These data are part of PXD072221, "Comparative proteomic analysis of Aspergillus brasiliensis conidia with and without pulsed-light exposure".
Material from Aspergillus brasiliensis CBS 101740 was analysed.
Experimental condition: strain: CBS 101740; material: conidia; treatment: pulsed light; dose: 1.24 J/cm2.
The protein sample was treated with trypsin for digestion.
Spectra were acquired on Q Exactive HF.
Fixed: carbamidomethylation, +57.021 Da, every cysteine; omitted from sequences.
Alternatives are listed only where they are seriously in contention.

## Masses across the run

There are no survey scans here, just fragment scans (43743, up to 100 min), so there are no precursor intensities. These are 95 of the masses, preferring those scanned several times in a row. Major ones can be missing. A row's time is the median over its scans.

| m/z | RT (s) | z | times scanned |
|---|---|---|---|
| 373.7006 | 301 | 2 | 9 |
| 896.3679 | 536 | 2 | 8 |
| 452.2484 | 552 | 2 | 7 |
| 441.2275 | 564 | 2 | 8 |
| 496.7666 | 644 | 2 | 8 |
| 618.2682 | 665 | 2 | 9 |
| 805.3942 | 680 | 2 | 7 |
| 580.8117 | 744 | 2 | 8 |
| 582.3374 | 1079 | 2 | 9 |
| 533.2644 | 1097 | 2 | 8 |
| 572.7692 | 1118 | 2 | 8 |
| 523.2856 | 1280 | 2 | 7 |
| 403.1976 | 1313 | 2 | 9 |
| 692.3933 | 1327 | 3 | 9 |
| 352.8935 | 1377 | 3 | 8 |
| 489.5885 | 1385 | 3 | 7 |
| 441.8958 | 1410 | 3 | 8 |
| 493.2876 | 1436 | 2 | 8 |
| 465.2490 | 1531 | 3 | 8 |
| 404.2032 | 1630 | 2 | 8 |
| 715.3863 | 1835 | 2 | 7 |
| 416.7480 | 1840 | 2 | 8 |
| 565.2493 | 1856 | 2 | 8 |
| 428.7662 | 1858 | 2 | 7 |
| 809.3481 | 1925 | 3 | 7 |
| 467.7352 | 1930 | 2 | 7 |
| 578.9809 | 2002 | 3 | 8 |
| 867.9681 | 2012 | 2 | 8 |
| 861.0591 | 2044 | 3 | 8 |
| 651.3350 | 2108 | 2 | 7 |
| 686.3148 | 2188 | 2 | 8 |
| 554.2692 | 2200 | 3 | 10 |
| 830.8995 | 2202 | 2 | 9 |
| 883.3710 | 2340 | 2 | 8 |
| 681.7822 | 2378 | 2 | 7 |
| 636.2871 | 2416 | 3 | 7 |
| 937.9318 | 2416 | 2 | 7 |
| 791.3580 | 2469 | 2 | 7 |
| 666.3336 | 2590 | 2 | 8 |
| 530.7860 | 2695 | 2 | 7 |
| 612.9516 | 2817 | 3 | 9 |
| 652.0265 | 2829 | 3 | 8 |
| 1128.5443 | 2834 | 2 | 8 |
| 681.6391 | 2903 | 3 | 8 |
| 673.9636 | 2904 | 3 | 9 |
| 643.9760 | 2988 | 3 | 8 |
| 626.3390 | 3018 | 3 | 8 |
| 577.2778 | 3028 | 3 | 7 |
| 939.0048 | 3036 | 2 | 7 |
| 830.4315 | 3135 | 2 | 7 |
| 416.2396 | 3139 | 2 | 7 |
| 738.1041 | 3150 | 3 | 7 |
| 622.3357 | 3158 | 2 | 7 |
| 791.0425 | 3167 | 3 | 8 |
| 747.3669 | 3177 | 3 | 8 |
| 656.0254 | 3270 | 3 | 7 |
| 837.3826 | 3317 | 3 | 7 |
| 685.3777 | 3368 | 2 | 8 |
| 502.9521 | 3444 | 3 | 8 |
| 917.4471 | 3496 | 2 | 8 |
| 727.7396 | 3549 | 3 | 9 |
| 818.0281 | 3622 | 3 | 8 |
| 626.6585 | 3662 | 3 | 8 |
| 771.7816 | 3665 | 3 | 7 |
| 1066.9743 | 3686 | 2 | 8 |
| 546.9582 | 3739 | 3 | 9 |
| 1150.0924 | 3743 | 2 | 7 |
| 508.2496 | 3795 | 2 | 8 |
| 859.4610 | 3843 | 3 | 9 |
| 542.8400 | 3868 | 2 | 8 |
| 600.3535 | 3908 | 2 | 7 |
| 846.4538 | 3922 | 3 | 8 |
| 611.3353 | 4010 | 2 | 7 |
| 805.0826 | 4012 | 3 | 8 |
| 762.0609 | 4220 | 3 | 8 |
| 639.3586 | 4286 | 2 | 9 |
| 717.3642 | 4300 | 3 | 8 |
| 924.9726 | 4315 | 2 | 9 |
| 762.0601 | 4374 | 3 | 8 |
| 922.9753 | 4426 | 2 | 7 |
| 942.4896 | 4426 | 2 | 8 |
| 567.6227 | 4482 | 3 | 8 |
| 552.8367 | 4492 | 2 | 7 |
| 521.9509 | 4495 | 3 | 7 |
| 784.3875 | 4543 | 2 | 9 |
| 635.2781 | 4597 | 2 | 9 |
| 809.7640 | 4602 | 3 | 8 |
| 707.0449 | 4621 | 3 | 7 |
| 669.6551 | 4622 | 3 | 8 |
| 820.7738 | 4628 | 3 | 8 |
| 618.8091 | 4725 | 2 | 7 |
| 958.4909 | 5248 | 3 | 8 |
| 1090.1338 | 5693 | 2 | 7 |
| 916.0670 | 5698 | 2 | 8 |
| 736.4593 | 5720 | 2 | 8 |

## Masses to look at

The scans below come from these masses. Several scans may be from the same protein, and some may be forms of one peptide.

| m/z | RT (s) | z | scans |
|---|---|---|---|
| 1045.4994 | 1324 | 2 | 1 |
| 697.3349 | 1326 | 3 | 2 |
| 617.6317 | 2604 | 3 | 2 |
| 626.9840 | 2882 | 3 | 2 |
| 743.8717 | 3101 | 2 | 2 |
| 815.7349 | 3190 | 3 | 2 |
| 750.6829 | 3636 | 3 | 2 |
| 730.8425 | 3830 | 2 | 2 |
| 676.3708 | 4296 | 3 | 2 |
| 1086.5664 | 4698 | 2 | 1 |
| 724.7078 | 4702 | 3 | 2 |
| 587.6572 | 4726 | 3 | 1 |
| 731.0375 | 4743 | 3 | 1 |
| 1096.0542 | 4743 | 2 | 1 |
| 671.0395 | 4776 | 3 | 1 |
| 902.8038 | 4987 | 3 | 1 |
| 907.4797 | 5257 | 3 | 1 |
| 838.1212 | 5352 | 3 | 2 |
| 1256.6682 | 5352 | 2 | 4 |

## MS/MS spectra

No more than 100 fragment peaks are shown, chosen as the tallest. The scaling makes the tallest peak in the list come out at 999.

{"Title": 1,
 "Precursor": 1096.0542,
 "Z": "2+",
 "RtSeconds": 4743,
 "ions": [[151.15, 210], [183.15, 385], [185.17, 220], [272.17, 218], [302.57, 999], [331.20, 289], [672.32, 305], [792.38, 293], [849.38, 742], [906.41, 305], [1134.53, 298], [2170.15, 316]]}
Putative IDs:
  IVAPIPGM(+15.99)YVEVSFPEDPSK [90%]
Source protein: Fatty acid synthase subunit beta (ASPBRDRAFT_194025, A0A1L9UV02)
Peak annotations:
  331.20 y3
  672.32 y6
  906.41 y8
  1134.53 y10
  849.38 y15 2+
  185.17 a2

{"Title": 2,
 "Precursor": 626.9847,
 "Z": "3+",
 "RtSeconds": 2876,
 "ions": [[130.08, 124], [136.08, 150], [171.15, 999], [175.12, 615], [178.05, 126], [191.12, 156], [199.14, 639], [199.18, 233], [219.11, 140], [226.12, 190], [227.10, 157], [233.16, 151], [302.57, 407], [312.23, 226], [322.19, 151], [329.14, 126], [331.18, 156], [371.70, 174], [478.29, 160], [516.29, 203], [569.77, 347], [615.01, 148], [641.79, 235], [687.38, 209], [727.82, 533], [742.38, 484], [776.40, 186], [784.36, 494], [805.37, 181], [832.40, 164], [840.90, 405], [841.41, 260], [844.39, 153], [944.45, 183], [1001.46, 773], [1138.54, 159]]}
Putative IDs:
  VVLLGDGSHGTSEFYAAR [90%]
Source protein: Erythromycin esterase (ASPBRDRAFT_129440, A0A1L9UFT1)
Peak annotations:
  175.12 y1
  944.45 y8
  1001.46 y9
  1138.54 y10
  569.77 y10 2+
  641.79 y12 2+
  727.82 y14 2+
  784.36 y15 2+
  840.90 y16 2+
  199.14 b2
  312.23 b3
  832.40 y16-NH3 2+
  171.15 a2
  136.08 immonium Y

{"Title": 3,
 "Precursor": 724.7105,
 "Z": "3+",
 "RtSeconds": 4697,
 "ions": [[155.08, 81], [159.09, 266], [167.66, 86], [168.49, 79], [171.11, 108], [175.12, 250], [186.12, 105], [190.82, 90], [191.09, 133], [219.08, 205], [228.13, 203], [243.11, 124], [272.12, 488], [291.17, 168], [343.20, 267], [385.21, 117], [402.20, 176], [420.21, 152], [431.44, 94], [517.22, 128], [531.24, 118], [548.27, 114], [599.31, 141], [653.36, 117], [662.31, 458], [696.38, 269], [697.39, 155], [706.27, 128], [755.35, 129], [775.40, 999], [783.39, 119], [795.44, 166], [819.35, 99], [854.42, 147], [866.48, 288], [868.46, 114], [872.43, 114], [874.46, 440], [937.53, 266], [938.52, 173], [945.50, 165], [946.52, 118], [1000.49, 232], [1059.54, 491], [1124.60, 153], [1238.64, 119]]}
Putative IDs:
  VGDVLDTTAQINAVINQESGK [99%]
Source protein: Fatty acid synthase subunit beta (ASPBRDRAFT_194025, A0A1L9UV02)
Peak annotations:
  291.17 y3
  420.21 y4
  548.27 y5
  662.31 y6
  775.40 y7
  874.46 y8
  945.50 y9
  1059.54 y10
  272.12 b3
  599.31 b6
  872.43 b9
  1000.49 b10
  186.12 y2-H2O
  402.20 y4-H2O
  531.24 y5-NH3
  783.39 b8-H2O
  854.42 b9-H2O
  171.11 internal AV
  228.13 internal IN
Another precursor seems to contribute: M(+15.99)AAAGCQLLNWAAVAAEIHR [z=3] - y1 175.12, b2 219.08, y6 696.38, y7 795.44, b8 819.35, y8 866.48, y9 937.53

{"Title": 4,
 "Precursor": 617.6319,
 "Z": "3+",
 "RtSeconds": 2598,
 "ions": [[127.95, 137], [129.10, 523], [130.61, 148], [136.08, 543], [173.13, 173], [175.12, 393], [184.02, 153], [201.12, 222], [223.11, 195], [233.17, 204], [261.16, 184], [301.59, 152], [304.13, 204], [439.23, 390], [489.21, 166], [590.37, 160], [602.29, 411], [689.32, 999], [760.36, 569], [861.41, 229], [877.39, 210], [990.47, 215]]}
Putative IDs:
  IFKEIDEDTASYTYR [99%]
Source protein: Fatty acid synthase subunit beta (ASPBRDRAFT_194025, A0A1L9UV02)
Peak annotations:
  175.12 y1
  439.23 y3
  602.29 y4
  689.32 y5
  760.36 y6
  861.41 y7
  261.16 b2
  990.47 b8
  233.17 a2
  136.08 immonium Y

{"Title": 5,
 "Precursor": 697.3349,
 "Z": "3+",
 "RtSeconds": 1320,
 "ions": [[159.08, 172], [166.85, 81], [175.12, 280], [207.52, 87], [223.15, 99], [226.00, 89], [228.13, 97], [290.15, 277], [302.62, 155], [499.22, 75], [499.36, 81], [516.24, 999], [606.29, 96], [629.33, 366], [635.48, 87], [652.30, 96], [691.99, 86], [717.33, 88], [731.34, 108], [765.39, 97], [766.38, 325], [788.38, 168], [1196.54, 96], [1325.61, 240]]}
Putative IDs:
  SAVQEHIDTTNQHLPEDR [99%]
Source protein: Fatty acid synthase subunit beta (ASPBRDRAFT_194025, A0A1L9UV02)
Peak annotations:
  175.12 y1
  290.15 y2
  516.24 y4
  629.33 y5
  766.38 y6
  1325.61 y11
  788.38 y13 2+
  159.08 b2
  652.30 b6
  765.39 b7
  1196.54 b11
  731.34 b13 2+
  499.22 y4-NH3
  228.13 internal VQ

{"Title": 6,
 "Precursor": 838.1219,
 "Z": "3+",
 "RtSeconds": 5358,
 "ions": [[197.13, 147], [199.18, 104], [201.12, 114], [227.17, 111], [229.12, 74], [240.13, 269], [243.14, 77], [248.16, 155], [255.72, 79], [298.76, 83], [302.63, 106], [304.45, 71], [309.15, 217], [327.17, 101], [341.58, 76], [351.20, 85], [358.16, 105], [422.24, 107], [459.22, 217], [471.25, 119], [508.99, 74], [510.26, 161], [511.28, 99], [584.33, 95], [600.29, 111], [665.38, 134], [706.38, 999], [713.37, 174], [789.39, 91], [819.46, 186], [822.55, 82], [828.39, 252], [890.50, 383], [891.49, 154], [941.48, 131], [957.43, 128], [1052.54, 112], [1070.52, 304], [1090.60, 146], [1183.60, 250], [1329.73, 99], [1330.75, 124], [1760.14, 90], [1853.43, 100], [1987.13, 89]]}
Putative IDs:
  ILEDLEDIEIPAASLAIPVFDTK [99%]
Source protein: Fatty acid synthase subunit beta (ASPBRDRAFT_194025, A0A1L9UV02)
Peak annotations:
  248.16 y2
  510.26 y4
  706.38 y6
  819.46 y7
  890.50 y8
  1090.60 y10
  1329.73 y13
  665.38 y13 2+
  227.17 b2
  471.25 b4
  584.33 b5
  713.37 b6
  828.39 b7
  941.48 b8
  1070.52 b9
  1183.60 b10
  891.49 y17-H2O 2+
  199.18 a2
  197.13 internal PV
  201.12 internal SL
  229.12 internal DL
  240.13 internal PAA
  243.14 internal LE
  327.17 internal PAAS
  358.16 internal LED
  459.22 internal PVFD

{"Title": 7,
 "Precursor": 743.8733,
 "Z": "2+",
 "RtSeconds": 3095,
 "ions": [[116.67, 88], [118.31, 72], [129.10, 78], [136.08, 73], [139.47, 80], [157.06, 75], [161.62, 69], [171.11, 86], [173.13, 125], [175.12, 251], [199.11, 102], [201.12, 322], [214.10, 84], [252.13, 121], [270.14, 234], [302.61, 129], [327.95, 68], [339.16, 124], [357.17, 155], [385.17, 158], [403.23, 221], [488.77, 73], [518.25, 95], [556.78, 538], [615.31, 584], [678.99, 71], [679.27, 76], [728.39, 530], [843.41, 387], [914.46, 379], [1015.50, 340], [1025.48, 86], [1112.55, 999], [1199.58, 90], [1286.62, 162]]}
Putative IDs:
  LSSSPTADLPDLDR [99%]
Source protein: Fatty acid synthase subunit beta (ASPBRDRAFT_194025, A0A1L9UV02)
Peak annotations:
  175.12 y1
  403.23 y3
  518.25 y4
  615.31 y5
  728.39 y6
  843.41 y7
  914.46 y8
  1015.50 y9
  1112.55 y10
  556.78 y10 2+
  1199.58 y11
  1286.62 y12
  201.12 b2
  270.14 b3-H2O
  357.17 b4-H2O
  173.13 a2
  171.11 internal PT-CO
  199.11 internal PT
  385.17 internal PTAD

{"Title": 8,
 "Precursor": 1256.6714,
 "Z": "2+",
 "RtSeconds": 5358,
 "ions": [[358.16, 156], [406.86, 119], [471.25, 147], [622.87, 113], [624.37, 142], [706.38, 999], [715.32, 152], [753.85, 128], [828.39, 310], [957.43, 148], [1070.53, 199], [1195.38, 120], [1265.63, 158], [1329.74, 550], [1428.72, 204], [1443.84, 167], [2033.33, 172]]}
The same neutral mass as scan 6, in a different charge state and at about the same time. Recurring here: that scan's b4, b7, b9, y6 and y13.
Putative IDs:
  ILEDLEDIEIPAASLAIPVFDTK [60%]
Source protein: Fatty acid synthase subunit beta (ASPBRDRAFT_194025, A0A1L9UV02), if the peptide is right
Peak annotations:
  706.38 y6
  1329.74 y13
  471.25 b4
  828.39 b7
  1070.53 b9
  358.16 internal LED

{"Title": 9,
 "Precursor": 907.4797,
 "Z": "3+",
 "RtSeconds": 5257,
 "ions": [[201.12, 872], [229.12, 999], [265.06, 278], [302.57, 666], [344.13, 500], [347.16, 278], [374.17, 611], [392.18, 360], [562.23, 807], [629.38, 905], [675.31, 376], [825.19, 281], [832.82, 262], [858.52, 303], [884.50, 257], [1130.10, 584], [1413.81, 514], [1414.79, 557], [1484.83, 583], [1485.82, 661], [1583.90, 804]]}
Putative IDs:
  EVYAPMDFAIVAGWQAITKPIFPR [90%]
Source protein: Fatty acid synthase subunit beta (ASPBRDRAFT_194025, A0A1L9UV02)
Peak annotations:
  629.38 y5
  858.52 y7
  1413.81 y12
  1484.83 y13
  1583.90 y14
  884.50 y16 2+
  229.12 b2
  392.18 b3
  374.17 b3-H2O
  201.12 a2
  344.13 internal PMD
  562.23 internal PMDFA
  675.31 internal PMDFAI
  1485.82 y13 M+1

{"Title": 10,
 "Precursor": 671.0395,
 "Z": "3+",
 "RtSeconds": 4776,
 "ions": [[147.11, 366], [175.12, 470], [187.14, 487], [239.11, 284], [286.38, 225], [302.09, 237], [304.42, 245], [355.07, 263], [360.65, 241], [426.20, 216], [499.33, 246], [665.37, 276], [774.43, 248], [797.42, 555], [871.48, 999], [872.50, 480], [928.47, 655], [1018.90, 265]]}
Putative IDs:
  GFHVSLVGMVLPNDVISVK [90%]
Source protein: Fatty acid synthase subunit beta (ASPBRDRAFT_194025, A0A1L9UV02)
Peak annotations:
  147.11 y1
  774.43 y7
  871.48 y8
  928.47 b9
  426.20 internal PNDV

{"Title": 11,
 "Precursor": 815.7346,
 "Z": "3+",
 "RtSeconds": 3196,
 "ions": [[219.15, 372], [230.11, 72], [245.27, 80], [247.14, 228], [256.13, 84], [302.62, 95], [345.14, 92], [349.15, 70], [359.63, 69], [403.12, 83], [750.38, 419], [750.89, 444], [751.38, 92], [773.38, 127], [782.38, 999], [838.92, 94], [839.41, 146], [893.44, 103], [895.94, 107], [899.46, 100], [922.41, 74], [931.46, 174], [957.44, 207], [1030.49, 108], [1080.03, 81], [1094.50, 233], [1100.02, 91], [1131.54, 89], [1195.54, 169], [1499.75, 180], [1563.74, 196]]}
Putative IDs:
  VFSSYANLPGTITHGM(+15.99)YSSAAVR [90%]
Source protein: Fatty acid synthase subunit beta (ASPBRDRAFT_194025, A0A1L9UV02)
Peak annotations:
  957.44 y9
  1094.50 y10
  1195.54 y11
  1563.74 y15
  782.38 y15 2+
  838.92 y16 2+
  895.94 y17 2+
  931.46 y18 2+
  1100.02 y21 2+
  247.14 b2
  773.38 b15 2+
  893.44 y9-CH4SO
  1131.54 y11-CH4SO
  1499.75 y15-CH4SO
  750.38 y15-CH4SO 2+
  899.46 y18-CH4SO 2+
  219.15 a2
  230.11 internal SAA
  256.13 internal PGT
  750.89 y15-CH4SO 2+ M+1

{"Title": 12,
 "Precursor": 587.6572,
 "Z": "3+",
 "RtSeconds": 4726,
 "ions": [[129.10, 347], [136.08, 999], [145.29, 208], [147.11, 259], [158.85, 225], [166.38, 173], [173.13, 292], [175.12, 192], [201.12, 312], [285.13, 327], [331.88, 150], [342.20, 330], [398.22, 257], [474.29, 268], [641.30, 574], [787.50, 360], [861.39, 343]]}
Putative IDs:
  HFIENYGLSIIDIVK [99%]
Source protein: Fatty acid synthase subunit beta (ASPBRDRAFT_194025, A0A1L9UV02)
Peak annotations:
  147.11 y1
  474.29 y4
  787.50 y7
  285.13 b2
  398.22 b3
  641.30 b5
  861.39 b7
  129.10 y1-H2O
  173.13 internal LS-CO
  201.12 internal LS
  342.20 internal IID
  136.08 immonium Y

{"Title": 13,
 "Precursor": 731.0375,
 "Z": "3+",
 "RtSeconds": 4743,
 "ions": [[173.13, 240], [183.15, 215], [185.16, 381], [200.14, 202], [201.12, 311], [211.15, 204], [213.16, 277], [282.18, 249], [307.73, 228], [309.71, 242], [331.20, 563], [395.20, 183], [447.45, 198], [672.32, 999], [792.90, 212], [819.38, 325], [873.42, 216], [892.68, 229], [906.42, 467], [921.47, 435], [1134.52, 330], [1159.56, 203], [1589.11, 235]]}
Same neutral mass as scan 1, in a different charge state and at about the same time. The peaks in common include scan 1's y3, y6, y8 and y10.
Putative IDs:
  IVAPIPGM(+15.99)YVEVSFPEDPSK [90%]
Source protein: Fatty acid synthase subunit beta (ASPBRDRAFT_194025, A0A1L9UV02)
Peak annotations:
  331.20 y3
  672.32 y6
  819.38 y7
  906.42 y8
  1134.52 y10
  213.16 b2
  185.16 a2

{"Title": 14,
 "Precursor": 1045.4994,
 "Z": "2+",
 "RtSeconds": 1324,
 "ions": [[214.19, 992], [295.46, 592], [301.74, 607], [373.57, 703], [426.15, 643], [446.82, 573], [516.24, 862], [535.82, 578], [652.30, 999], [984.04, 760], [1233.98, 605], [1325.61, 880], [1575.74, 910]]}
Same neutral mass as scan 5, in a different charge state and at about the same time. The peaks in common include that scan's b6, y4 and y11.
Putative IDs:
  SAVQEHIDTTNQHLPEDR [60%]
Source protein: Fatty acid synthase subunit beta (ASPBRDRAFT_194025, A0A1L9UV02), if the peptide is right
Peak annotations:
  516.24 y4
  1325.61 y11
  1575.74 y13
  652.30 b6

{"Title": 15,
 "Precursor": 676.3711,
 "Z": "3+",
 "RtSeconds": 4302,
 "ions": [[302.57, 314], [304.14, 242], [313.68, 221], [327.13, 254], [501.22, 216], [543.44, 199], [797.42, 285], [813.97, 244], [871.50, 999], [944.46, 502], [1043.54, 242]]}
Putative IDs:
  GFHVSLVGM(+15.99)VLPNDVISVK [60%]
Source protein: Fatty acid synthase subunit beta (ASPBRDRAFT_194025, A0A1L9UV02), if the peptide is right
Peak annotations:
  871.50 y8
  797.42 b8
  944.46 b9
  1043.54 b10
  327.13 internal PND

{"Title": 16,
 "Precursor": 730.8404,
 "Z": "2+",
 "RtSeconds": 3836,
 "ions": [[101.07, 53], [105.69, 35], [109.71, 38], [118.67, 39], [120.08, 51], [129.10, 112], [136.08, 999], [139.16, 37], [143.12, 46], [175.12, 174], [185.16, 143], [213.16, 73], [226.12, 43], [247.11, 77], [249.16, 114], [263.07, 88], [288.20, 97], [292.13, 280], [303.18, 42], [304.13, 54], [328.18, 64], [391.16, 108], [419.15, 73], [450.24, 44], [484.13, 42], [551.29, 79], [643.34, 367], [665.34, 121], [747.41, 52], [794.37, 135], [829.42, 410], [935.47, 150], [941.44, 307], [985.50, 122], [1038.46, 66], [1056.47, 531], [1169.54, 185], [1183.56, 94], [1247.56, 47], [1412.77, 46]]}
Putative IDs:
  GAYLDFENTFQR [90%]
Source protein: Fatty acid synthase subunit beta (ASPBRDRAFT_194025, A0A1L9UV02)
Peak annotations:
  175.12 y1
  303.18 y2
  450.24 y3
  551.29 y4
  665.34 y5
  794.37 y6
  941.44 y7
  1056.47 y8
  1169.54 y9
  292.13 b3
  1038.46 y8-H2O
  101.07 a2
  391.16 internal FEN
  120.08 immonium F
  136.08 immonium Y

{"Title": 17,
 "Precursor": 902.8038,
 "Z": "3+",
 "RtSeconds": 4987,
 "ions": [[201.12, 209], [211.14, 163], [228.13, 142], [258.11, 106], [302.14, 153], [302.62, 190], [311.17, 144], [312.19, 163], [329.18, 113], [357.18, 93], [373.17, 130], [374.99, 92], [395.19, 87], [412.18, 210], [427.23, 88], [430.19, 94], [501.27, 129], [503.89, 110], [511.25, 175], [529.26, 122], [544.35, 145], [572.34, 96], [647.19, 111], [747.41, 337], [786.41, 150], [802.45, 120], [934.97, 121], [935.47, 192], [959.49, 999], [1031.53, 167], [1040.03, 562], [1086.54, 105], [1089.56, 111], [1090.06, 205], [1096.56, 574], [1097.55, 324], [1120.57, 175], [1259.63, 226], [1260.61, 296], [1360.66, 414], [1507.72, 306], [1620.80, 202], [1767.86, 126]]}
Putative IDs:
  TAEAGVVPLTFLFTYHPDAGYAPIR [99%]
Source protein: Fatty acid synthase subunit beta (ASPBRDRAFT_194025, A0A1L9UV02)
Peak annotations:
  747.41 y7
  959.49 y9
  1096.56 y10
  1259.63 y11
  1360.66 y12
  1507.72 y13
  1620.80 y14
  1767.86 y15
  934.97 y16 2+
  1040.03 y18 2+
  1089.56 y19 2+
  302.14 b3
  373.17 b4
  430.19 b5
  529.26 b6
  1031.53 y18-NH3 2+
  412.18 b5-H2O
  511.25 b6-H2O
  501.27 a6
  211.14 internal PL
  228.13 internal AGV
  258.11 internal EAG
  312.19 internal PLT
  357.18 internal EAGV
  572.34 internal PLTFL
  935.47 y16 2+ M+1
  1090.06 y19 2+ M+1

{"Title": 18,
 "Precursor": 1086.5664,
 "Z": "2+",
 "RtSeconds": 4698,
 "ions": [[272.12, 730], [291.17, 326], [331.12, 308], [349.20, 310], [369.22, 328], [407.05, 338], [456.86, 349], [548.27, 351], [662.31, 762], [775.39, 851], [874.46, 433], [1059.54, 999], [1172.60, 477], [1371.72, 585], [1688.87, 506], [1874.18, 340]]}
Same neutral mass as scan 3, in a different charge state and at about the same time. Recurring here: scan 3's b3, y3, y5, y6, y7, y8 and y10.
Putative IDs:
  VGDVLDTTAQINAVINQESGK [99%]
Source protein: Fatty acid synthase subunit beta (ASPBRDRAFT_194025, A0A1L9UV02)
Peak annotations:
  291.17 y3
  548.27 y5
  662.31 y6
  775.39 y7
  874.46 y8
  1059.54 y10
  1172.60 y11
  1371.72 y13
  1688.87 y16
  272.12 b3

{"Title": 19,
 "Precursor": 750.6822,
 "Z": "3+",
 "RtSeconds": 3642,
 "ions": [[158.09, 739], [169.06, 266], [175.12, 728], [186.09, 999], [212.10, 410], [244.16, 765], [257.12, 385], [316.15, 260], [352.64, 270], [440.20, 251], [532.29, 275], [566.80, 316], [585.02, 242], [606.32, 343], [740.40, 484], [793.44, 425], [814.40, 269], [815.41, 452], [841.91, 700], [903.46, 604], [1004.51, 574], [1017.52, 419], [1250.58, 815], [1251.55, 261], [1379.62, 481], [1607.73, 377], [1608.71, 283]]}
Putative IDs:
  NAAGETVDLEDMTYTEVVHR [90%]
Source protein: Fatty acid synthase subunit beta (ASPBRDRAFT_194025, A0A1L9UV02)
Peak annotations:
  175.12 y1
  740.40 y6
  903.46 y7
  1004.51 y8
  1250.58 y10
  1379.62 y11
  1607.73 y13
  186.09 b2
  257.12 b3
  169.06 b2-NH3
  158.09 a2
  316.15 internal TVD

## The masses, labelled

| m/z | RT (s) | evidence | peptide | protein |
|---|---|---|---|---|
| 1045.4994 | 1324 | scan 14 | SAVQEHIDTTNQHLPEDR (uncertain) | Fatty acid synthase subunit beta (A0A1L9UV02), if the peptide is right |
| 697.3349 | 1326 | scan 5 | SAVQEHIDTTNQHLPEDR | Fatty acid synthase subunit beta (A0A1L9UV02) |
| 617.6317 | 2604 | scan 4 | IFKEIDEDTASYTYR | Fatty acid synthase subunit beta (A0A1L9UV02) |
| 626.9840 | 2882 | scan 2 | VVLLGDGSHGTSEFYAAR | Erythromycin esterase (A0A1L9UFT1) |
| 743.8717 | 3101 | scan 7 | LSSSPTADLPDLDR | Fatty acid synthase subunit beta (A0A1L9UV02) |
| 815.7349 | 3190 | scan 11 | VFSSYANLPGTITHGM(+15.99)YSSAAVR | Fatty acid synthase subunit beta (A0A1L9UV02) |
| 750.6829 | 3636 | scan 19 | NAAGETVDLEDMTYTEVVHR | Fatty acid synthase subunit beta (A0A1L9UV02) |
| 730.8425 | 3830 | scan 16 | GAYLDFENTFQR | Fatty acid synthase subunit beta (A0A1L9UV02) |
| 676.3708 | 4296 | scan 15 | GFHVSLVGM(+15.99)VLPNDVISVK (uncertain) | Fatty acid synthase subunit beta (A0A1L9UV02), if the peptide is right |
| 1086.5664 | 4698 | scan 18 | VGDVLDTTAQINAVINQESGK | Fatty acid synthase subunit beta (A0A1L9UV02) |
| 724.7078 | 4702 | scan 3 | VGDVLDTTAQINAVINQESGK | Fatty acid synthase subunit beta (A0A1L9UV02) |
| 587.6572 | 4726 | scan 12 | HFIENYGLSIIDIVK | Fatty acid synthase subunit beta (A0A1L9UV02) |
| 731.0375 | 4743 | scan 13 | IVAPIPGM(+15.99)YVEVSFPEDPSK | Fatty acid synthase subunit beta (A0A1L9UV02) |
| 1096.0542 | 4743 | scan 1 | IVAPIPGM(+15.99)YVEVSFPEDPSK | Fatty acid synthase subunit beta (A0A1L9UV02) |
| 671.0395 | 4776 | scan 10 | GFHVSLVGMVLPNDVISVK | Fatty acid synthase subunit beta (A0A1L9UV02) |
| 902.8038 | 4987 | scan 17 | TAEAGVVPLTFLFTYHPDAGYAPIR | Fatty acid synthase subunit beta (A0A1L9UV02) |
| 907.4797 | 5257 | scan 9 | EVYAPMDFAIVAGWQAITKPIFPR | Fatty acid synthase subunit beta (A0A1L9UV02) |
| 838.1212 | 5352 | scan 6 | ILEDLEDIEIPAASLAIPVFDTK | Fatty acid synthase subunit beta (A0A1L9UV02) |
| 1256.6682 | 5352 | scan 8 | ILEDLEDIEIPAASLAIPVFDTK (uncertain) | Fatty acid synthase subunit beta (A0A1L9UV02), if the peptide is right |

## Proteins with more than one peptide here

- Scans 1, 3, 4, 5, 6, 7, 9, 10, 11, 12, 13, 16, 17, 18 and 19: 13 peptides of Fatty acid synthase subunit beta (ASPBRDRAFT_194025, A0A1L9UV02). These scans cover residues 359-376, 451-473, 918-937, 1145-1158, 1194-1213, 1250-1274, 1341-1364, 1391-1411, 1437-1448, 1594-1616, 1633-1651, 1724-1738 and 1779-1793 of its 2088 residues. Scans 8, 14 and 15 may belong here too.